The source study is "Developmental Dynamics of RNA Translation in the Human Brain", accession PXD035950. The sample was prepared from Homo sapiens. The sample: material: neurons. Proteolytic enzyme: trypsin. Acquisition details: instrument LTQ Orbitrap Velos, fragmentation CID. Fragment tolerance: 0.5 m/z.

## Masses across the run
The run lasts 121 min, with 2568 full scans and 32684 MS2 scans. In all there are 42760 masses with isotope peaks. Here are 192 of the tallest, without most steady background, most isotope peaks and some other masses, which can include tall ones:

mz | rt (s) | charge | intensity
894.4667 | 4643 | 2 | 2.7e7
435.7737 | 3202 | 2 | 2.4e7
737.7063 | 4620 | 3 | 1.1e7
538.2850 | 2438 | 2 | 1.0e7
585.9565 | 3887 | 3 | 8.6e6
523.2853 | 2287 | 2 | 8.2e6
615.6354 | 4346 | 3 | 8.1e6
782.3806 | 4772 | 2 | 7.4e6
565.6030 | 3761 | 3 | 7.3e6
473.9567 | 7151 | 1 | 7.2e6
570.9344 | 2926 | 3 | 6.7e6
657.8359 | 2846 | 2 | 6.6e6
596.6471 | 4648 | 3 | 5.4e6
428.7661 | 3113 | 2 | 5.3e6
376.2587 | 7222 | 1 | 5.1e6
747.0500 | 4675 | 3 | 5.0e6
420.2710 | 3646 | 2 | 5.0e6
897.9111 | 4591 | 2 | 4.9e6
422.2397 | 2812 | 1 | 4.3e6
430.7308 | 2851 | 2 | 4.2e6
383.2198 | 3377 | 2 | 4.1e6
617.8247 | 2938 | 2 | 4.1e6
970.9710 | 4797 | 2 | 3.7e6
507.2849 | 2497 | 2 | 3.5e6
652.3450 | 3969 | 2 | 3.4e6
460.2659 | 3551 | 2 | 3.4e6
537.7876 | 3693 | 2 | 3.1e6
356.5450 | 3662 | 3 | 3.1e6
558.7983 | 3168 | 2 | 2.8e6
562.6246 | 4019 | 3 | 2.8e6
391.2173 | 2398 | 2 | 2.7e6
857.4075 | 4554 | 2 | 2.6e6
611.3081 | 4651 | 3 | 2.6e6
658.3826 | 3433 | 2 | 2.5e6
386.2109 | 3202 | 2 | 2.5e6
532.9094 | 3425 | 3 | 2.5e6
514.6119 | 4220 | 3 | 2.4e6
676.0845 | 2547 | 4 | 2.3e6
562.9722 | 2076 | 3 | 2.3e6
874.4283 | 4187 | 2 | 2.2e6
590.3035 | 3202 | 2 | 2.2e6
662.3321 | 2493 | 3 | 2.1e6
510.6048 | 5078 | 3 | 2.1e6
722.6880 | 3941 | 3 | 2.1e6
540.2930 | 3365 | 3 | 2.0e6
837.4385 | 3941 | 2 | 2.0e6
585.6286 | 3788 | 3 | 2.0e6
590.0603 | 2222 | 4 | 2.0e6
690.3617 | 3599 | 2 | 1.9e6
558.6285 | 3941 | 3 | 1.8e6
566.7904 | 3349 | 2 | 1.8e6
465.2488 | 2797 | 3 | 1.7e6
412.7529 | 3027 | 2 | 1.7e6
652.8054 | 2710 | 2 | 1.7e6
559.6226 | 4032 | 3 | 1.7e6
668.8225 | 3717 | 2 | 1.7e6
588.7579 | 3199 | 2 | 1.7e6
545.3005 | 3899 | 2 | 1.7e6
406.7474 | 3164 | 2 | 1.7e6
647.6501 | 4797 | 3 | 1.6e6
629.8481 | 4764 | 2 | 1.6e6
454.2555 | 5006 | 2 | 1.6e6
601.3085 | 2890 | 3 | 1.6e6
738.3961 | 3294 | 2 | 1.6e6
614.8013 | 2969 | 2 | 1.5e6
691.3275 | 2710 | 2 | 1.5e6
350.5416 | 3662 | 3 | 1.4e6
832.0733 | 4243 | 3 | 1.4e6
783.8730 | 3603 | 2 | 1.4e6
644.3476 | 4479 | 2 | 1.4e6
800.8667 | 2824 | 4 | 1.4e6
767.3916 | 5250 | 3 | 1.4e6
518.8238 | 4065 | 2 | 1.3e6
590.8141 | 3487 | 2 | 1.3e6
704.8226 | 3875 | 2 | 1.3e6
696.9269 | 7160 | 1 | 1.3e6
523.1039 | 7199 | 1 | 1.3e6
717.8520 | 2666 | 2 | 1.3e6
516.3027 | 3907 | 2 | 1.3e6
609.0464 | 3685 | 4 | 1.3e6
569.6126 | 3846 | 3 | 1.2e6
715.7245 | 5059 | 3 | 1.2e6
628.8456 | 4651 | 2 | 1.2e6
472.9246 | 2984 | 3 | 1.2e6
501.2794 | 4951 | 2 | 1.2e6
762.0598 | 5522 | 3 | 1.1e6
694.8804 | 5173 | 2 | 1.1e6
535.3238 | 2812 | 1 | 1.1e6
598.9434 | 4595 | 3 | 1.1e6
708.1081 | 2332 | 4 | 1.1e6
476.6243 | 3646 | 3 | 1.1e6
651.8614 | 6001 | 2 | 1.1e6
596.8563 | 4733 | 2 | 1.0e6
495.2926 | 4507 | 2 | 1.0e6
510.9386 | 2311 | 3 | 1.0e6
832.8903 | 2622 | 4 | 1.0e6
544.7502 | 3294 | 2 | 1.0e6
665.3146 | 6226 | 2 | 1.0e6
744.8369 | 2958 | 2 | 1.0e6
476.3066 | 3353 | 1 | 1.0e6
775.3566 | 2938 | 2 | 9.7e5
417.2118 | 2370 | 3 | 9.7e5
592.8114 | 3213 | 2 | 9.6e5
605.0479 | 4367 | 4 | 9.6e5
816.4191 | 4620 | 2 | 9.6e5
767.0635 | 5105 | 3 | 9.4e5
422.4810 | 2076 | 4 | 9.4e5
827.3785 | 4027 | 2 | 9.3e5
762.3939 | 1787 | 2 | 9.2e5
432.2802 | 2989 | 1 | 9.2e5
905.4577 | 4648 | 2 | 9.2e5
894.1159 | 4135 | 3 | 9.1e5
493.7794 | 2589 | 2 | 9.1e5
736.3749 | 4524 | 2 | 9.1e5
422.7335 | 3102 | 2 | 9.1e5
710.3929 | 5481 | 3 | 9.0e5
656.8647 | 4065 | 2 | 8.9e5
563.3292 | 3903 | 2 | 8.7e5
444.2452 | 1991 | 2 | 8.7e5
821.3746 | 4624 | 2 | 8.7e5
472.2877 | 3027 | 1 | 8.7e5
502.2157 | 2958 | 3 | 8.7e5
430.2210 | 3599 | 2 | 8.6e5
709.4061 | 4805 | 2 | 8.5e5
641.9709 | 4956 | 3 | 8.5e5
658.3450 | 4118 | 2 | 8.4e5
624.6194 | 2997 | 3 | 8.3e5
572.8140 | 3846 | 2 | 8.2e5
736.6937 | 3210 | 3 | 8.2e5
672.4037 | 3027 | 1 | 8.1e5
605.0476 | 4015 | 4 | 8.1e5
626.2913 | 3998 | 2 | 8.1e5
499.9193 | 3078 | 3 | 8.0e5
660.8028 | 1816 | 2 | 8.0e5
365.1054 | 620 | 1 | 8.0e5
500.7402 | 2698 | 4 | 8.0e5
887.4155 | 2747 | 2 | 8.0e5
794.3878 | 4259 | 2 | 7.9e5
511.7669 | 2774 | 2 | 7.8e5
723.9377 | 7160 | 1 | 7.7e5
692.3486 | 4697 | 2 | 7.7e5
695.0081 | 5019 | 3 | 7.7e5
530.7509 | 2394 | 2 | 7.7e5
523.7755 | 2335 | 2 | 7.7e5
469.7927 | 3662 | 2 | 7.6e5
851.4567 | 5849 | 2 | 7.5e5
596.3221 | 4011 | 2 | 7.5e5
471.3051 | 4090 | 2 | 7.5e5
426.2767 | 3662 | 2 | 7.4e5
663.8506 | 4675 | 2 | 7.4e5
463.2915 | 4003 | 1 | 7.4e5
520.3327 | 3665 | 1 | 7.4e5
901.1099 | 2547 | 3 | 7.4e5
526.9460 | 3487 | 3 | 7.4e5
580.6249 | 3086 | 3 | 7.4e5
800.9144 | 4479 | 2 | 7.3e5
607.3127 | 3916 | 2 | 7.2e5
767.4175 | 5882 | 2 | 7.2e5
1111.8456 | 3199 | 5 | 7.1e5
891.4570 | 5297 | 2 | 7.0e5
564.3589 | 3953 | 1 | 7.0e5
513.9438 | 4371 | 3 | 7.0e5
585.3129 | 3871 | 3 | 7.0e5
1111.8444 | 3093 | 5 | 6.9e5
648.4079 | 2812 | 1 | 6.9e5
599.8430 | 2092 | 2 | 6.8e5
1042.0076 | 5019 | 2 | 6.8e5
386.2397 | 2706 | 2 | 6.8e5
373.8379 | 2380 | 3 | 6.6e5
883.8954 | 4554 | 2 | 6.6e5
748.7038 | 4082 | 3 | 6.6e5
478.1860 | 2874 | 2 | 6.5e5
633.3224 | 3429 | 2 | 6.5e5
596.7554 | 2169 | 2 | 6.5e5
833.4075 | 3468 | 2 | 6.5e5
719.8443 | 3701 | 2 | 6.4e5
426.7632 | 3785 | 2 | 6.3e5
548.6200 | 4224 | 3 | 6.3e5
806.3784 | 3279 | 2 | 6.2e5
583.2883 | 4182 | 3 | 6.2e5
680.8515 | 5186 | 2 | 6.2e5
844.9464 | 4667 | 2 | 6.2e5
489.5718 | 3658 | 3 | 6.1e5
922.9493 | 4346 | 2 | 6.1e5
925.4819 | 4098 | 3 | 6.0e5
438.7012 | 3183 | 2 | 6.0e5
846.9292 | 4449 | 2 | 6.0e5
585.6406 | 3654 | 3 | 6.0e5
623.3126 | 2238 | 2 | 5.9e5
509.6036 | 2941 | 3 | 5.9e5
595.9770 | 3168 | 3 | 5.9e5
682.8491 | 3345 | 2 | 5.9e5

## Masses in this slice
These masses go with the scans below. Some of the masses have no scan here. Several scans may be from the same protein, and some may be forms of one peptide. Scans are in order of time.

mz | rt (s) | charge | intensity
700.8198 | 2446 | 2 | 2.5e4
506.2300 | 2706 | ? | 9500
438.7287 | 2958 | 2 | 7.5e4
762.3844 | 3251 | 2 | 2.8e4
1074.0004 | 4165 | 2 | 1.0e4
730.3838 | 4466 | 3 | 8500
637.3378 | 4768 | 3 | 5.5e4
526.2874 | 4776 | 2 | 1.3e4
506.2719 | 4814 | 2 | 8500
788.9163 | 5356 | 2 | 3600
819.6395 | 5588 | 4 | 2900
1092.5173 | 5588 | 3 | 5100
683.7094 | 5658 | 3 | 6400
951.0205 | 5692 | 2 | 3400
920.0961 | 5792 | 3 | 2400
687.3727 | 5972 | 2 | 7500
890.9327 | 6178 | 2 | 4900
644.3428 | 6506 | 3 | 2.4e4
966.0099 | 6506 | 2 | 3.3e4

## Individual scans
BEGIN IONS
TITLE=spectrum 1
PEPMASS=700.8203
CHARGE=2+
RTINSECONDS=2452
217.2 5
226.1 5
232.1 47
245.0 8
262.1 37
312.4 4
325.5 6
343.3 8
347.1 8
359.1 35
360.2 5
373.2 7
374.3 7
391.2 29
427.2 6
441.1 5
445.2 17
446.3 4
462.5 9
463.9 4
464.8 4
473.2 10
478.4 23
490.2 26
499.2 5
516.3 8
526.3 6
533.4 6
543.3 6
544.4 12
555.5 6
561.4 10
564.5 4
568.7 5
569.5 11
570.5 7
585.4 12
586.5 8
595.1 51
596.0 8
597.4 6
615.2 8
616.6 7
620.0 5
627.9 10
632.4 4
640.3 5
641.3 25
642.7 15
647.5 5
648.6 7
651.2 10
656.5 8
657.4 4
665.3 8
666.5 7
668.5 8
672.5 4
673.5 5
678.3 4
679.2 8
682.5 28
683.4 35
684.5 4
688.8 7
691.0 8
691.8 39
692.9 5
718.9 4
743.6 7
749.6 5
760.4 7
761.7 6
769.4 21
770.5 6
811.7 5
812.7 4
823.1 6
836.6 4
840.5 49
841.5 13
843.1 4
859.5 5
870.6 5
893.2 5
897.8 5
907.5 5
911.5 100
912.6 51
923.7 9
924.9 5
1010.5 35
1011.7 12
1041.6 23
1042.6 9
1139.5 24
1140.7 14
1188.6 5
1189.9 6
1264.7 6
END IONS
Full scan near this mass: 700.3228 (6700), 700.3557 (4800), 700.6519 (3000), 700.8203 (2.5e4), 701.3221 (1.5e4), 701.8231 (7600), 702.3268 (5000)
Peak annotations:
ion	m/z
y8+	911.5
y8+ iso1	912.6
y7+	840.5
p-H2O++	691.8
b2+ or y2+	262.1
y9+	1010.5
y3+ or b3+	391.2
b4+	490.2
y5+	641.3
y10+ or b10+	1139.5
y4+	478.4
y6+	769.4
y7+ iso1	841.5
b5-NH3+	544.4
y9+ iso1	1011.7
b4-NH3+	473.2
b5+	561.4
b6-NH3+	615.2
b7+	760.4
b5-H2O+	543.3
y6+ iso1	770.5
b6+	632.4
Suggested sequence: FNEVAAQYSEDK
Conf.: confident
Other possibilities: none

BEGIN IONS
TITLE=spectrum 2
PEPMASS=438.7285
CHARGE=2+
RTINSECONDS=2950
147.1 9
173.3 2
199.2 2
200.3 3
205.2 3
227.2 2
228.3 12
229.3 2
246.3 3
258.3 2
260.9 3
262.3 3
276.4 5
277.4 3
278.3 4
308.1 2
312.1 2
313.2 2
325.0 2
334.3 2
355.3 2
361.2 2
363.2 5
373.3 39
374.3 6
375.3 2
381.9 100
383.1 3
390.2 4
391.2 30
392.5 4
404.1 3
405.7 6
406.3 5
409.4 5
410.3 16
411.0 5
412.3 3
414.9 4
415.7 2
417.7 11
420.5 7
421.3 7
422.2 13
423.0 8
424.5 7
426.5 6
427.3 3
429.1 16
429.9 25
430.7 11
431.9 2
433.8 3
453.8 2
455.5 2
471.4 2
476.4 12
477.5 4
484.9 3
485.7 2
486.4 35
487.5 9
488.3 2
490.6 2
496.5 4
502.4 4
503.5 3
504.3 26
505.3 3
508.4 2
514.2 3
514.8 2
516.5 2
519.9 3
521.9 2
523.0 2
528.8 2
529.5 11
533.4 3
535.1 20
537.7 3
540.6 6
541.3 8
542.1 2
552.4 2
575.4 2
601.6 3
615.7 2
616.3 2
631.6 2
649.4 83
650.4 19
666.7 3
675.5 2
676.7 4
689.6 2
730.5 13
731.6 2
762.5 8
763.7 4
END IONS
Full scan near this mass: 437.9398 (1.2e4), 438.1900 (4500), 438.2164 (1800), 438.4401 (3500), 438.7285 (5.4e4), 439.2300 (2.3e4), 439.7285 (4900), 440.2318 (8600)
Peak annotations:
ion	m/z
y3-NH3+	373.3
y4-NH3+	486.4
p-H2O++	429.9
b6+	730.5
y1+	147.1
y2+	276.4
b5+	601.6
b6+ iso1	731.6
Suggested sequence: EMLLNEK
Conf.: probable
Other possibilities: none

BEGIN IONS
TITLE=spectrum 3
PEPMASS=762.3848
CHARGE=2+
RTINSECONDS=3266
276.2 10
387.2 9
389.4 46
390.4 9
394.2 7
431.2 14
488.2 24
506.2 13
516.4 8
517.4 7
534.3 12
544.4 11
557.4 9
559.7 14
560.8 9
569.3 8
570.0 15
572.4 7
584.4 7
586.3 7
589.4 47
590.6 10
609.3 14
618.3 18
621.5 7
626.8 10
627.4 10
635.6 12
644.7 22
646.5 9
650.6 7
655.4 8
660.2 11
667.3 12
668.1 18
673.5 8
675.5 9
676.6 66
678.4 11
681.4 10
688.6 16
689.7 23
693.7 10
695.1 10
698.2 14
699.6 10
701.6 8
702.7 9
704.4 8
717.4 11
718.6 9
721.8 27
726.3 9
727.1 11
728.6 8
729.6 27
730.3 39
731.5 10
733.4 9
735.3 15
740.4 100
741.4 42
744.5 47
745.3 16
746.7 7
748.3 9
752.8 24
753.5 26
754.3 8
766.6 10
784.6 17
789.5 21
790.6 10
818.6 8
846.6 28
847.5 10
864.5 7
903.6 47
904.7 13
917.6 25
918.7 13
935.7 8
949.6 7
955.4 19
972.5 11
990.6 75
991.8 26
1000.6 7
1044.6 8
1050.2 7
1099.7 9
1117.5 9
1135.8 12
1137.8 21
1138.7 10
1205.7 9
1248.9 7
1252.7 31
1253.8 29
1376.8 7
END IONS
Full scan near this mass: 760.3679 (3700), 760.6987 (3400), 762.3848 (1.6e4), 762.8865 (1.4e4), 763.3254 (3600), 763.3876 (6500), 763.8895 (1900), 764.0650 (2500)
Peak annotations:
ion	m/z
y10+	990.6
y13++	676.6
y5+	589.4
y9+	903.6
y3+	389.4
y12+	1252.7
y12+ iso1	1253.8
y8+	846.6
p-H2O++	753.5
y10+ iso1	991.8
y4+	488.2
y11+	1137.8
y7+	789.5
y6+	688.6
b8+	735.3
y9+ iso1	904.7
b12+	1135.8
b5+	534.3
b8-H2O+	717.4
b7+	678.4
y7+ iso1	790.6
y11+ iso1	1138.7
y8+ iso1	847.5
y2+	276.2
b12-H2O+	1117.5
y3+ iso1	390.4
b4+	387.2
b10+	935.7
b5-H2O+	516.4
b9-H2O+	818.6
b6+	621.5
b13+	1248.9
y5-NH3+	572.4
Suggested sequence: TAVDM(ox)SGGTVTVLEK
Conf.: confident
Other possibilities: none

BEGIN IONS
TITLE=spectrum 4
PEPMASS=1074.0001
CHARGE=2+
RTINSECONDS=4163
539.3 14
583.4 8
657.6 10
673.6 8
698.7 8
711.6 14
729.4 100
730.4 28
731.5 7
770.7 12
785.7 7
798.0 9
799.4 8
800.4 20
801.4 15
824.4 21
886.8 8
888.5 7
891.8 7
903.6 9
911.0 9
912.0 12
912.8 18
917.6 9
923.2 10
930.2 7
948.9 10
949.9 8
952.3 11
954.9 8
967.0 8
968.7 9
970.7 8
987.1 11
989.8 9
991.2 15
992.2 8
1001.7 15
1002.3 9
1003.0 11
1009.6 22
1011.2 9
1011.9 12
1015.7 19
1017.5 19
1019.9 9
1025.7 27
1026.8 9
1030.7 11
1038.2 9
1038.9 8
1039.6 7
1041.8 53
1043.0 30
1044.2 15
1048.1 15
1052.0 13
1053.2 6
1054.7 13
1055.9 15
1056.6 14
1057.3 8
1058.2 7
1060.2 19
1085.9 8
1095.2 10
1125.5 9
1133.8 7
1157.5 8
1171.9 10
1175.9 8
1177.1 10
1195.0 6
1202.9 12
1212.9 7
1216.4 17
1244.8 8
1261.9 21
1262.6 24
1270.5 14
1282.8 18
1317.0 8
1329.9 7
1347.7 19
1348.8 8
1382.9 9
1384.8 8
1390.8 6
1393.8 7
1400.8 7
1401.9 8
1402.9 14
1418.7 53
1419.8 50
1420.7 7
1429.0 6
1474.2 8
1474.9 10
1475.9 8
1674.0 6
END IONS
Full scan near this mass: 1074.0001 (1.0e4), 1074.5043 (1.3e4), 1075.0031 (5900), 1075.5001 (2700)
Peak annotations:
ion	m/z
y7+	729.4
b14+	1418.7
b14+ iso1	1419.8
y7+ iso1	730.4
y8+	800.4
b13+	1347.7
y14+	1474.9
b13+ iso1	1348.8
y14+ iso1	1475.9
b7+	673.6
b14-H2O+	1400.8
Suggested sequence: NVSTGDVNVEM(ox)NAAPGVDLTQ
Conf.: possible
Other possibilities: none

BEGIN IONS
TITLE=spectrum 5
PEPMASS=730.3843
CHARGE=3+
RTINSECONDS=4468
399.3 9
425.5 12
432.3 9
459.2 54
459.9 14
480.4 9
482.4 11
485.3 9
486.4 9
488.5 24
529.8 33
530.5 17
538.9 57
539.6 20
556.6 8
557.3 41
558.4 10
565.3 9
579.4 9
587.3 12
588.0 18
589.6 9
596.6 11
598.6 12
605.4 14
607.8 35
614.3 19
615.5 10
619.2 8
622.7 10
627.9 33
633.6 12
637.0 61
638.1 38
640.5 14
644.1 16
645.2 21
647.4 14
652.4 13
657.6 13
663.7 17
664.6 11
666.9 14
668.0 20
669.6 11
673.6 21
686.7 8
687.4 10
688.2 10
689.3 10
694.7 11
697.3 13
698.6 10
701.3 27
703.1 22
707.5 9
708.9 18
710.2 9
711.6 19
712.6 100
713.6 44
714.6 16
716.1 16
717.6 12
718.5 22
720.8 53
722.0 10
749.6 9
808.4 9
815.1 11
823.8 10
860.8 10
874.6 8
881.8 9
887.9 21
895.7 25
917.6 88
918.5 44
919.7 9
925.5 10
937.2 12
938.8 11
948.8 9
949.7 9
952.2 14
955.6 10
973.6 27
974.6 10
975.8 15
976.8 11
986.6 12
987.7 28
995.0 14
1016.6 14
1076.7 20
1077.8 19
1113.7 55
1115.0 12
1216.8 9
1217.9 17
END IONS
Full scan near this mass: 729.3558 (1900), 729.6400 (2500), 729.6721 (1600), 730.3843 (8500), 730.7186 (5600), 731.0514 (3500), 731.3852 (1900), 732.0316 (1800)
Peak annotations:
ion	m/z
y8+	917.6
b12++	637.0
b10++	538.9
y10+	1113.7
y13++ or b14++	720.8
y8+ iso1	918.5
y10++	557.3
y11++	607.8
b12-H2O++	627.9
b10+	1076.7
y9+	1016.6
b6+	652.4
y17++	955.6
y6+ or b7+	749.6
Suggested sequence: AHAKEDPLLTPVPASENPFR
Conf.: probable
Other possibilities: none

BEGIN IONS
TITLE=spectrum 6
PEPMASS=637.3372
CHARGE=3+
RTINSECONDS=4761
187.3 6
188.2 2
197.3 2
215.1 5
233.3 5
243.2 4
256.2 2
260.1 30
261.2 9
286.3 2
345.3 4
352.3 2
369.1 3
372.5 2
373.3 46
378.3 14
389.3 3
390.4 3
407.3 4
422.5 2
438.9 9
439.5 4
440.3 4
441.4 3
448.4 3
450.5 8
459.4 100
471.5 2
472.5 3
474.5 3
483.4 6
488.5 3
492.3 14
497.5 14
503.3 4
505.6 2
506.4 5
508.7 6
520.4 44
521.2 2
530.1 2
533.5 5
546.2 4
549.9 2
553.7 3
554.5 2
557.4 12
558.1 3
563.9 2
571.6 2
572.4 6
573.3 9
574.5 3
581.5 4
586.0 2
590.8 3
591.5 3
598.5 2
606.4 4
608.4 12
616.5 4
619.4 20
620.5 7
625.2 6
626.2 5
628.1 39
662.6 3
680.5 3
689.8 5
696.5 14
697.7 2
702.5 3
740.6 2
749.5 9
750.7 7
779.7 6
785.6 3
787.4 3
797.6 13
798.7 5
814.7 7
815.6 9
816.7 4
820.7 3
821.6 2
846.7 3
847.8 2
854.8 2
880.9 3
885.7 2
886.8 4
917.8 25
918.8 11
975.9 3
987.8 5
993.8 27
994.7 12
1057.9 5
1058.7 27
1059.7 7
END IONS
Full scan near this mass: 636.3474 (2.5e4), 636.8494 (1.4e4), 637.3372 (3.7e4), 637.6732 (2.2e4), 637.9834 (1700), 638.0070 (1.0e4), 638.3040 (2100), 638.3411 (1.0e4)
Compared with scan 5, this peptide measures about 279.14 Da lighter. The peaks in common include that scan's y10++. Shifted by that mass, divided by the ion's charge: scan 5's b6+ to 373.3 (b3+ here), b10+ to 797.6 (b7+ here), b12++ to 497.5 (b9++ here).
Peak annotations:
ion	m/z
y8++	459.4
b3+	373.3
b9+	993.8
b6+	696.5
b9++	497.5
b7+	797.6
b9+ iso1	994.7
y10++	557.4
b8-H2O++	438.9
y6+	749.5
b7+ iso1	798.7
b11++	581.5
a3+	345.3
b6+ iso1	697.7
Suggested sequence: KEDPLLTPVPASENPFR
Conf.: probable
Other possibilities: none

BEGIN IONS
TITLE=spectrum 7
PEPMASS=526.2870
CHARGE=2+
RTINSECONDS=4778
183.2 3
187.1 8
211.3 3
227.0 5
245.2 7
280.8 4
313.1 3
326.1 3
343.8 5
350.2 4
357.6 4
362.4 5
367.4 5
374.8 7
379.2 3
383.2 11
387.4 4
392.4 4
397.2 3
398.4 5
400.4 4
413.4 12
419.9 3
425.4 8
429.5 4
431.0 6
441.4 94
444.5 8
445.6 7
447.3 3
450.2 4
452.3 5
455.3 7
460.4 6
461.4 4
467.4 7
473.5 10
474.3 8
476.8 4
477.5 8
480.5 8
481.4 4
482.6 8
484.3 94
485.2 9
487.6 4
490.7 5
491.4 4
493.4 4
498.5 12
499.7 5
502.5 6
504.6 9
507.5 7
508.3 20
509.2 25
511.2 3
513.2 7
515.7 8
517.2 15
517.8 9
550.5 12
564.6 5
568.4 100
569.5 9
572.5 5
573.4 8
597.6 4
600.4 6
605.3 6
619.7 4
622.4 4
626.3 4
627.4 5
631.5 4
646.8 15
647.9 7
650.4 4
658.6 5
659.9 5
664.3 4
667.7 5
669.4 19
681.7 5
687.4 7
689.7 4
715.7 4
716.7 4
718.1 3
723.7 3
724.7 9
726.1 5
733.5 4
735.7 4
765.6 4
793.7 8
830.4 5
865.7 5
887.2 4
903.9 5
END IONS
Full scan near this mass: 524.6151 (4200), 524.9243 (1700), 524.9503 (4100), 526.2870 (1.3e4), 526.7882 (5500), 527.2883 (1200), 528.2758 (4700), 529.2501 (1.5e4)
Peak annotations:
ion	m/z
b5+	568.4
y5+	484.3
b6+	669.4
p-H2O++	517.2
y4+	383.2
y5+ iso1	485.2
b5+ iso1	569.5
y2+	187.1
b4+	455.3
Suggested sequence: EDPLLTPVPA
Conf.: probable
Other possibilities: none

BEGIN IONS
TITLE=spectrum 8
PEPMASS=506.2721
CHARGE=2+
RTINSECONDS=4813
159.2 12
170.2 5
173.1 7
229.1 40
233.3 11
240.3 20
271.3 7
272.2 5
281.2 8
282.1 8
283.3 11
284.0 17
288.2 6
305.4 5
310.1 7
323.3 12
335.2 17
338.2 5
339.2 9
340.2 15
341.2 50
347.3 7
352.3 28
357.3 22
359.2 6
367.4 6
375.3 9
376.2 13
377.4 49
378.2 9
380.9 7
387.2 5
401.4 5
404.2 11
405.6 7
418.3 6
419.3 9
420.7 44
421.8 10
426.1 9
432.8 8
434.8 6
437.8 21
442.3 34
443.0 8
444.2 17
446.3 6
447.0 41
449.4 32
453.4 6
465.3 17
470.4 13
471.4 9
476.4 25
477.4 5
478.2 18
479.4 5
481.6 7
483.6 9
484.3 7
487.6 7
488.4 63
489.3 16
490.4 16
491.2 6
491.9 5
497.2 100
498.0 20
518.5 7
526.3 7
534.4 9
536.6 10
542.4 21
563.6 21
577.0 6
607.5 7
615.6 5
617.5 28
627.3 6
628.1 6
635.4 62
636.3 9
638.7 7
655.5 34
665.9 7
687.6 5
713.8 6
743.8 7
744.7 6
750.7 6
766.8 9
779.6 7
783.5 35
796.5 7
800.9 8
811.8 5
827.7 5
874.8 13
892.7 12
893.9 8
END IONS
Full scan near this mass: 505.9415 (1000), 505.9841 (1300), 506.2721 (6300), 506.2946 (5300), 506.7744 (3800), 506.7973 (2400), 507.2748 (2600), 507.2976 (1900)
Peak annotations:
ion	m/z
p-H2O++	497.2
b6+	635.4
y4+	377.4
b4+	449.4
b6-H2O+	617.5
y5+	476.4
y6+	563.6
b9+	892.7
y2+	233.3
y4+ iso1	378.2
b6+ iso1	636.3
b9+ iso1	893.9
b8+	779.6
b5-H2O+	518.5
a6+	607.5
y5+ iso1	477.4
Suggested sequence: LSFTSVGSIT
Conf.: confident
Other possibilities: none

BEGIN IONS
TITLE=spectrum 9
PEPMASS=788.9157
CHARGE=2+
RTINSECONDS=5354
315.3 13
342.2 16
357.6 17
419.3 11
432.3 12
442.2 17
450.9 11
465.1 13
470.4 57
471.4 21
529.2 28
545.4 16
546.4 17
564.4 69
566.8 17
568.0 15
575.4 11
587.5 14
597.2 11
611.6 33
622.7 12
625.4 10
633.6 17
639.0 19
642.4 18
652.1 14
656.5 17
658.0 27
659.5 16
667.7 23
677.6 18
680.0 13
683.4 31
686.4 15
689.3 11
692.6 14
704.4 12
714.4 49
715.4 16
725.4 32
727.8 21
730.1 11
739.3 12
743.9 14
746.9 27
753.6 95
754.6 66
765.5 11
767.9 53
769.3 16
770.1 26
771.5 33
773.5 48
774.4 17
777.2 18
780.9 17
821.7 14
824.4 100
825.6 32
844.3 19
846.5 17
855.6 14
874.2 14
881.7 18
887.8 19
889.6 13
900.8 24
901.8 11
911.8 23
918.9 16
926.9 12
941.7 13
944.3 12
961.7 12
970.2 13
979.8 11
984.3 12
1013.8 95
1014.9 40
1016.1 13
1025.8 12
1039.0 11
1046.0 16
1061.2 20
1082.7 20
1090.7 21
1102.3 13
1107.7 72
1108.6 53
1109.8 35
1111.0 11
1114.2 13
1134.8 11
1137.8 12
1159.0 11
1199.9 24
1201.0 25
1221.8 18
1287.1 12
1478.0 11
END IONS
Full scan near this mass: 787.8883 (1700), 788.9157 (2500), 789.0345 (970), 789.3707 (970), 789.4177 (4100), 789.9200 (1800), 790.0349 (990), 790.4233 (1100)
Peak annotations:
ion	m/z
y8+	824.4
b9+	1013.8
b7+	753.6
y11+	1107.7
y6+	564.4
b4+	470.4
y11+ iso1	1108.6
b9+ iso1	1014.9
y8+ iso1	825.6
b11+	1199.9
b8+	900.8
y11-NH3+	1090.7
b4+ iso1	471.4
y7+	677.6
b3+	357.6
b8+ iso1	901.8
Suggested sequence: KIDIPSVFIGESSAN
Conf.: probable
Other possibilities: none

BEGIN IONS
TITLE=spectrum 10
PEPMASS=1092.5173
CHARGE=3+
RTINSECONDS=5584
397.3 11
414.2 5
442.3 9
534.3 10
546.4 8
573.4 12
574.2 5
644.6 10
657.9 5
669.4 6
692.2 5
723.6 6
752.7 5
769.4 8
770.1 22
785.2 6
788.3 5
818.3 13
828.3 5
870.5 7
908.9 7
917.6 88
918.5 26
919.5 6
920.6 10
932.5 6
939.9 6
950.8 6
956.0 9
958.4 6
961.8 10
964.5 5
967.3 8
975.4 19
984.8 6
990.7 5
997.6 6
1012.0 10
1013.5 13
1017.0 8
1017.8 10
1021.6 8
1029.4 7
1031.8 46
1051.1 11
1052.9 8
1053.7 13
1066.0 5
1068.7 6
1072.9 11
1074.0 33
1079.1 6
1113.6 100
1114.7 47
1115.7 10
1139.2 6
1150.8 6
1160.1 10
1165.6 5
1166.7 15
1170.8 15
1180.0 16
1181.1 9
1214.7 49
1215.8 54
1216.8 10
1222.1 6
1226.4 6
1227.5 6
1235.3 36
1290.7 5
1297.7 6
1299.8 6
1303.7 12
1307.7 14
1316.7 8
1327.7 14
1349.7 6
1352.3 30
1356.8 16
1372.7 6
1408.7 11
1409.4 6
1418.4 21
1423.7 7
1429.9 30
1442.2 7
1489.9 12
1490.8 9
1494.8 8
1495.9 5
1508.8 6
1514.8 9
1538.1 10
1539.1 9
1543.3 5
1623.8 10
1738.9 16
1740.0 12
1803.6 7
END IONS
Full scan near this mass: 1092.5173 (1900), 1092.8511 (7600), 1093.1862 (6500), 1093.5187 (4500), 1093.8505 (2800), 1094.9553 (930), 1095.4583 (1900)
Against scan 5, the neutral mass is about 1086.40 Da heavier. Shared peaks include scan 5's y8+, y10+ and y17++. Moved by the same mass, divided by the ion's charge: scan 5's b6+ to 1738.9 (b16+ here), b12++ to 1180.0 (b22++ here).
Peak annotations:
ion	m/z
y10+	1113.6
y8+	917.6
y11+	1214.7
y10+ iso1	1114.7
b19++	1031.8
y22++	1235.3
y24++	1352.3
b18++	975.4
b22++	1180.0
b16+	1738.9
b25++ or y23-H2O++	1307.7
y12+	1327.7
b16+ iso1	1740.0
b6+	573.4
y25-H2O++	1408.7
b15+	1623.8
y17++	956.0
b5+	442.3
y14++	769.4
y23++	1316.7
b14+	1494.8
b9+	958.4
b14+ iso1	1495.9
Suggested sequence: AAADLMAYC(triox)EAHAKEDPLLTPVPASENPFR
Conf.: probable
Other possibilities: none

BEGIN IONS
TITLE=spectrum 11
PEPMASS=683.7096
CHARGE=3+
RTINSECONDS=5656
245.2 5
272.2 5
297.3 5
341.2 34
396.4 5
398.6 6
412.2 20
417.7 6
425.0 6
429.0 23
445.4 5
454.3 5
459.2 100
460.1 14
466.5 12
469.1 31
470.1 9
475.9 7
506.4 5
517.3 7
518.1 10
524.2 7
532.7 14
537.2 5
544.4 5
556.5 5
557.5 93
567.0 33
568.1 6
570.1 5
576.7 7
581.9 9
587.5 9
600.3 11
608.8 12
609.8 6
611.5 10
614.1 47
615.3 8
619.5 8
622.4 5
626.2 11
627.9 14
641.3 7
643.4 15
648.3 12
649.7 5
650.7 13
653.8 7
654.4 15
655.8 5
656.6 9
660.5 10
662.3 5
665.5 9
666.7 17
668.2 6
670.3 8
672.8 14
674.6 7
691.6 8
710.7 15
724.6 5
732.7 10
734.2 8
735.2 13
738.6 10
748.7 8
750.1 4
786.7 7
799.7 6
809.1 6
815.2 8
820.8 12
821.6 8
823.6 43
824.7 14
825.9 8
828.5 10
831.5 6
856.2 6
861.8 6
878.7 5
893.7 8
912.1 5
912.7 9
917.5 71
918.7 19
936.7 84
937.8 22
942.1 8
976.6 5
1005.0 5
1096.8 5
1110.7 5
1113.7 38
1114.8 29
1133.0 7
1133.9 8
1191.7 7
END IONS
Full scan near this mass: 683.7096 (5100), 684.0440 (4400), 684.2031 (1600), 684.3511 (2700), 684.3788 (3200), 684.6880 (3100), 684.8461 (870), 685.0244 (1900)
Peak annotations:
ion	m/z
y10++	557.5
b8+	936.7
y8+	917.5
y11++	614.1
b7+	823.6
y10+	1113.7
b10++	567.0
b8++	469.1
y10+ iso1	1114.8
b8+ iso1	937.8
b7+ iso1	824.7
y17+++ or b12++	650.7
y5+	662.3
Suggested sequence: VREDPLIIPVPASENPFR
Conf.: confident
Other possibilities: none

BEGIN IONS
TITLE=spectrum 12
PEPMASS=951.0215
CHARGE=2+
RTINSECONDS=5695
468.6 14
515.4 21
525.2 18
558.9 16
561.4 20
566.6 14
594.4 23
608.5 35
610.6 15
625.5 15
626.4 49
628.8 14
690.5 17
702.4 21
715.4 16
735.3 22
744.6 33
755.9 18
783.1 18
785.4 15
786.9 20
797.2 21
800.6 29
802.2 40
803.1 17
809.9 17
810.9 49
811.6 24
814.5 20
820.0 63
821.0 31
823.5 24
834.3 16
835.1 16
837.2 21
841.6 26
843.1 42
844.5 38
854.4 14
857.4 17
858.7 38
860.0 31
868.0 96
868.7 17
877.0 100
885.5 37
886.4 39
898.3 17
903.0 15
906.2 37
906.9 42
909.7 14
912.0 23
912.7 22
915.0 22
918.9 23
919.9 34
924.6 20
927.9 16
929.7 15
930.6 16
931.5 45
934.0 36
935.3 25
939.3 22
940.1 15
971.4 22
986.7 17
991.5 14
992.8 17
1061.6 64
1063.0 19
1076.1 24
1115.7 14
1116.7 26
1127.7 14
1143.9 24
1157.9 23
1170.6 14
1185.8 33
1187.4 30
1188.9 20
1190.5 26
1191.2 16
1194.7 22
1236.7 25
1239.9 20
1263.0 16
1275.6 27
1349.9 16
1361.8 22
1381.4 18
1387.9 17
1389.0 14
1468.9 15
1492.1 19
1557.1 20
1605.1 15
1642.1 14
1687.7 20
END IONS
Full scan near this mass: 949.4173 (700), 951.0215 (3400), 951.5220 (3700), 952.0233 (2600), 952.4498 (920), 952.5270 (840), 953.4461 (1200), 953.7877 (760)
Peak annotations:
ion	m/z
b6+	626.4
b6-H2O+	608.5
y13+	1275.6
b8+	841.6
b8-H2O+	823.5
b9+	912.7
y5+	561.4
b15+	1468.9
b11+	1127.7
y12-H2O+	1170.6
Suggested sequence: ALTQVLSQANTGGVQSTLL
Conf.: possible
Other possibilities: none

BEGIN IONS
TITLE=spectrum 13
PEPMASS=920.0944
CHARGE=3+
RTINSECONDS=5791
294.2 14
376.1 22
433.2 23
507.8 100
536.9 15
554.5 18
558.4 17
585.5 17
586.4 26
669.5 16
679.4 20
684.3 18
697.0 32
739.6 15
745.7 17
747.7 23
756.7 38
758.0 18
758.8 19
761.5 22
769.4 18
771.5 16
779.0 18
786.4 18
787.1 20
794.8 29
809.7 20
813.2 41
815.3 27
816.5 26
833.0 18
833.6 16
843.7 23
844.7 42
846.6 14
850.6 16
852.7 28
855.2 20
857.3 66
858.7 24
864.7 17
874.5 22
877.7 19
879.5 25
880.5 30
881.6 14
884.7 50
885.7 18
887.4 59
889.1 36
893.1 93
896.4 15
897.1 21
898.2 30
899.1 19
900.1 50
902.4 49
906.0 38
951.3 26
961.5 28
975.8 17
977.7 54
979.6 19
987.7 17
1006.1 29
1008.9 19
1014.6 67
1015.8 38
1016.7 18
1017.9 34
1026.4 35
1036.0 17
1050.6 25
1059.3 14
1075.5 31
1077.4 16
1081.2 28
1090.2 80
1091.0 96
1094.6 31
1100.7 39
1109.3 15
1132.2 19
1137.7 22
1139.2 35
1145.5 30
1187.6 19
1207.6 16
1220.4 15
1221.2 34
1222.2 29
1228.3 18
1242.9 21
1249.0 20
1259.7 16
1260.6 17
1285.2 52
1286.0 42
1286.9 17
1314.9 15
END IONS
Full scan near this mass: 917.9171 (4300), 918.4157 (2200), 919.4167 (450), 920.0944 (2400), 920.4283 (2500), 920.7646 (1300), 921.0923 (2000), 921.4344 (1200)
Peak annotations:
ion	m/z
y9++	507.8
y22++	1090.2
y9+	1014.6
y26+++	857.3
y18++	887.4
y26++	1285.2
y9+ iso1	1015.8
y20++	1017.9
b17++	815.3
y17++	858.7
b4+	433.2
b3+	376.1
b16++	758.8
b12+	1187.6
y15++	786.4
y14++	758.0
Suggested sequence: (ac)-M(ox)EGGFGSDFGGSGSGKLDPGLIMEQVK
Conf.: confident
Other possibilities: none

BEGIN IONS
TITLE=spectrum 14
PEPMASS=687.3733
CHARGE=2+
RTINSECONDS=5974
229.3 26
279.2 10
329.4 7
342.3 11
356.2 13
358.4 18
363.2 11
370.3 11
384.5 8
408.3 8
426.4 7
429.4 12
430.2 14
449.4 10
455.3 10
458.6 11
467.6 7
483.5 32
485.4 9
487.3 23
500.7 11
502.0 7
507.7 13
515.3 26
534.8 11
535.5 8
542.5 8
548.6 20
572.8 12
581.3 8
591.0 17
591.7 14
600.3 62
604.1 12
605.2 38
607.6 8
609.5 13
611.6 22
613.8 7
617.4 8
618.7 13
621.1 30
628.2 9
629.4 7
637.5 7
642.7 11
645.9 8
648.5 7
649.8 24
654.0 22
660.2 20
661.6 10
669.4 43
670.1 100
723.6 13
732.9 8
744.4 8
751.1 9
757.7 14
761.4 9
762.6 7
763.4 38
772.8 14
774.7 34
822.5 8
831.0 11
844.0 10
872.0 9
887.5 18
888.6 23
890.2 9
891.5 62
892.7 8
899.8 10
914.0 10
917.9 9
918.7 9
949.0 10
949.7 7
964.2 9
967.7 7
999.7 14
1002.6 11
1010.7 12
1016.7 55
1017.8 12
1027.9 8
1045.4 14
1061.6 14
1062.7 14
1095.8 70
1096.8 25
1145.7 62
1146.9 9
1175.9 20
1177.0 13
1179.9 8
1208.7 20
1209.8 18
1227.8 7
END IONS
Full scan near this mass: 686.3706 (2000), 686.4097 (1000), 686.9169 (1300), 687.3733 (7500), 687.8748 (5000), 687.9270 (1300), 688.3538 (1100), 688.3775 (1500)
Peak annotations:
ion	m/z
y5+	600.3
b10+	1145.7
y7+	891.5
b9+	1016.7
y6+	763.4
b7+	774.7
b5+	483.5
y2+	229.3
y4+	487.3
b6+	611.6
b8+	887.5
y3+	358.4
b9-NH3+	999.7
a4+	356.2
b9+ iso1	1017.8
a5+	455.3
Suggested sequence: AQALVQYLEEPL
Conf.: probable
Other possibilities: none

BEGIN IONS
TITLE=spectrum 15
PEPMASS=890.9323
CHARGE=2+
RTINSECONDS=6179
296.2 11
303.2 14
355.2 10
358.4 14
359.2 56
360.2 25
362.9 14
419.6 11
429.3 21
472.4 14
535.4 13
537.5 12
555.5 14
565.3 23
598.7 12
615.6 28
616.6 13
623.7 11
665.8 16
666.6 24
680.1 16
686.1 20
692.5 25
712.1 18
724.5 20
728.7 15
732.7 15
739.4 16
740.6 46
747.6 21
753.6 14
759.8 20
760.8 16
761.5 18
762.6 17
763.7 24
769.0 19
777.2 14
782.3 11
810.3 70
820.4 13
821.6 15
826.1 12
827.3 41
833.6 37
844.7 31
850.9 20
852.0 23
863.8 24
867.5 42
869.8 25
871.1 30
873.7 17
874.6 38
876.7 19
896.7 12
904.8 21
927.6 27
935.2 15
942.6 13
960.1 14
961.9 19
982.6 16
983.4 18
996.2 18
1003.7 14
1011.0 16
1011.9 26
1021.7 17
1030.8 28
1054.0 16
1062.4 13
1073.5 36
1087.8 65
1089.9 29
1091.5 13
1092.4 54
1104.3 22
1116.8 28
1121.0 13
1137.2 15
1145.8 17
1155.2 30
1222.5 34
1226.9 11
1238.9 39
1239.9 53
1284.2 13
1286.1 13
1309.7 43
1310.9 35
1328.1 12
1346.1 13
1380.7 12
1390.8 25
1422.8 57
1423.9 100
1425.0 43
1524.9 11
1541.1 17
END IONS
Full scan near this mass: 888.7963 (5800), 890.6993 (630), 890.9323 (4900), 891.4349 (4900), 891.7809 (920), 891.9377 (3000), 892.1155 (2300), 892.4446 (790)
Peak annotations:
ion	m/z
b14+	1422.8
y4+	359.2
b13+	1309.7
b12+	1238.9
b13+ iso1	1310.9
y11+	1089.9
b7+	692.5
y14+	1390.8
y8+	761.5
y5+	472.4
b11+	1091.5
b8+	820.4
Suggested sequence: GSM(ox)VGPFQEAAFALPVSG
Conf.: possible
Other possibilities: none

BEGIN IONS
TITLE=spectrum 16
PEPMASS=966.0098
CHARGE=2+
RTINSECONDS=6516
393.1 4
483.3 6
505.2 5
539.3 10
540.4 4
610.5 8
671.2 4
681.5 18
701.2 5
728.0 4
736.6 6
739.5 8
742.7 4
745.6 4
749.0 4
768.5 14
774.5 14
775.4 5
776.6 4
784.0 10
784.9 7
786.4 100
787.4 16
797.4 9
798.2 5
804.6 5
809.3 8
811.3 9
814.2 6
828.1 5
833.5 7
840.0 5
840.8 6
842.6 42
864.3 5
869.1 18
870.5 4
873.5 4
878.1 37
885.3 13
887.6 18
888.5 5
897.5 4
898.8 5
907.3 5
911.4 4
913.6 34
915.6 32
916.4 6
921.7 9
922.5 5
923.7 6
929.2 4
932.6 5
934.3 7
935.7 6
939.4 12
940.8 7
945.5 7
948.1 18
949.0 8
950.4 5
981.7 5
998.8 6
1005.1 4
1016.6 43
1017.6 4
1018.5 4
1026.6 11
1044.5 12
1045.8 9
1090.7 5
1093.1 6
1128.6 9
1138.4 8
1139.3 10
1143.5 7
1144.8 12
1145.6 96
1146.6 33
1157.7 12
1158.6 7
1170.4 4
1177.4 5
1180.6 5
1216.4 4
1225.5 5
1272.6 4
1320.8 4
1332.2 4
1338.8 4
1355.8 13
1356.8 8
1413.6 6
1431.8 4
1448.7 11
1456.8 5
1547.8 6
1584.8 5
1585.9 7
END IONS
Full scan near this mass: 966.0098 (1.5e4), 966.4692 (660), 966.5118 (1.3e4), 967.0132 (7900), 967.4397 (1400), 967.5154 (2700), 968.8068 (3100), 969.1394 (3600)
Against scan 14, this peptide measures about 557.27 Da heavier. Recurring here: that scan's b5+, b7+, b8+, b9+ and b10+. Moved by the same mass: that scan's y2+ to 786.4 (y8+ here), y3+ to 915.6 (y9+ here), y4+ to 1044.5 (y10+ here), y5+ to 1157.7 (y11+ here), y6+ to 1320.8 (y12+ here).
Peak annotations:
ion	m/z
y8+	786.4
b10+	1145.6
b9+	1016.6
b10+ iso1	1146.6
y9+	915.6
b8+	887.6
y8+ iso1	787.4
y8-H2O+	768.5
b7+	774.5
b12+	1355.8
y11+	1157.7
y10+	1044.5
y10-H2O+	1026.6
y13+	1448.7
b10-NH3+	1128.6
b12+ iso1	1356.8
y11+ iso1	1158.6
b5+	483.3
y14+	1547.8
b7+ iso1	775.4
b8+ iso1	888.5
b14+	1584.8
b13+	1456.8
b8-NH3+	870.5
b9+ iso1	1017.6
y13-NH3+	1431.8
y9-H2O+	897.5
y12+	1320.8
b12-NH3+	1338.8
Suggested sequence: AQALVQYLEEPLTQVAAS
Conf.: confident
Other possibilities: none

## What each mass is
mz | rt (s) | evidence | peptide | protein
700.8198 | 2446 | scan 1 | FNEVAAQYSEDK | PIN4
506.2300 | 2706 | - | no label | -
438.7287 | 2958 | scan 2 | EMLLNEK | GARS1
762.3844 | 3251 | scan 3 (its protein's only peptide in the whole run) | TAVDM(ox)SGGTVTVLEK | BDNF (rests on one peptide)
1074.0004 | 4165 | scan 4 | NVSTGDVNVEM(ox)NAAPGVDLTQ (only a guess) | KRT10 (or a close relative), a contaminant, if the peptide is right
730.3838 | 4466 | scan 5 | AHAKEDPLLTPVPASENPFR | GNG2
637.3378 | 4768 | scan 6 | KEDPLLTPVPASENPFR | GNG2
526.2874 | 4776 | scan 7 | EDPLLTPVPA | GNG2
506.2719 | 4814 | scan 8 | LSFTSVGSIT | NEFL
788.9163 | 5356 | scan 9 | KIDIPSVFIGESSAN | RNF13
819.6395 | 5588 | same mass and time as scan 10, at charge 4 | AAADLMAYC(triox)EAHAKEDPLLTPVPASENPFR | GNG2
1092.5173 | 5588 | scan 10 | AAADLMAYC(triox)EAHAKEDPLLTPVPASENPFR | GNG2
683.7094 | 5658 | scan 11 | VREDPLIIPVPASENPFR | GNG4
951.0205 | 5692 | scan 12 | ALTQVLSQANTGGVQSTLL (uncertain) | LAMTOR2, if the peptide is right
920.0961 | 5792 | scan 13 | (ac)-M(ox)EGGFGSDFGGSGSGKLDPGLIMEQVK | TIMM13
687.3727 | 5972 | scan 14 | AQALVQYLEEPL | LAMTOR2
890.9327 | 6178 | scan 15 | GSM(ox)VGPFQEAAFALPVSG (uncertain) | PIN4, if the peptide is right
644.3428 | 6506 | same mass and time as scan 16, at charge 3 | AQALVQYLEEPLTQVAAS | LAMTOR2
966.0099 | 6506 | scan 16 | AQALVQYLEEPLTQVAAS | LAMTOR2

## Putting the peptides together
- Scans 5, 6, 7 and 10: 4 peptides of Guanine nucleotide-binding protein G(I)/G(S)/G(O) subunit gamma-2 (GNG2, P59768). These scans cover residues 33-62 of its 71 residues.
- Scans 14 and 16: 2 peptides of Ragulator complex protein LAMTOR2 (LAMTOR2, Q9Y2Q5). These scans cover residues 108-125 of its 125 residues. Scan 12 may belong here too.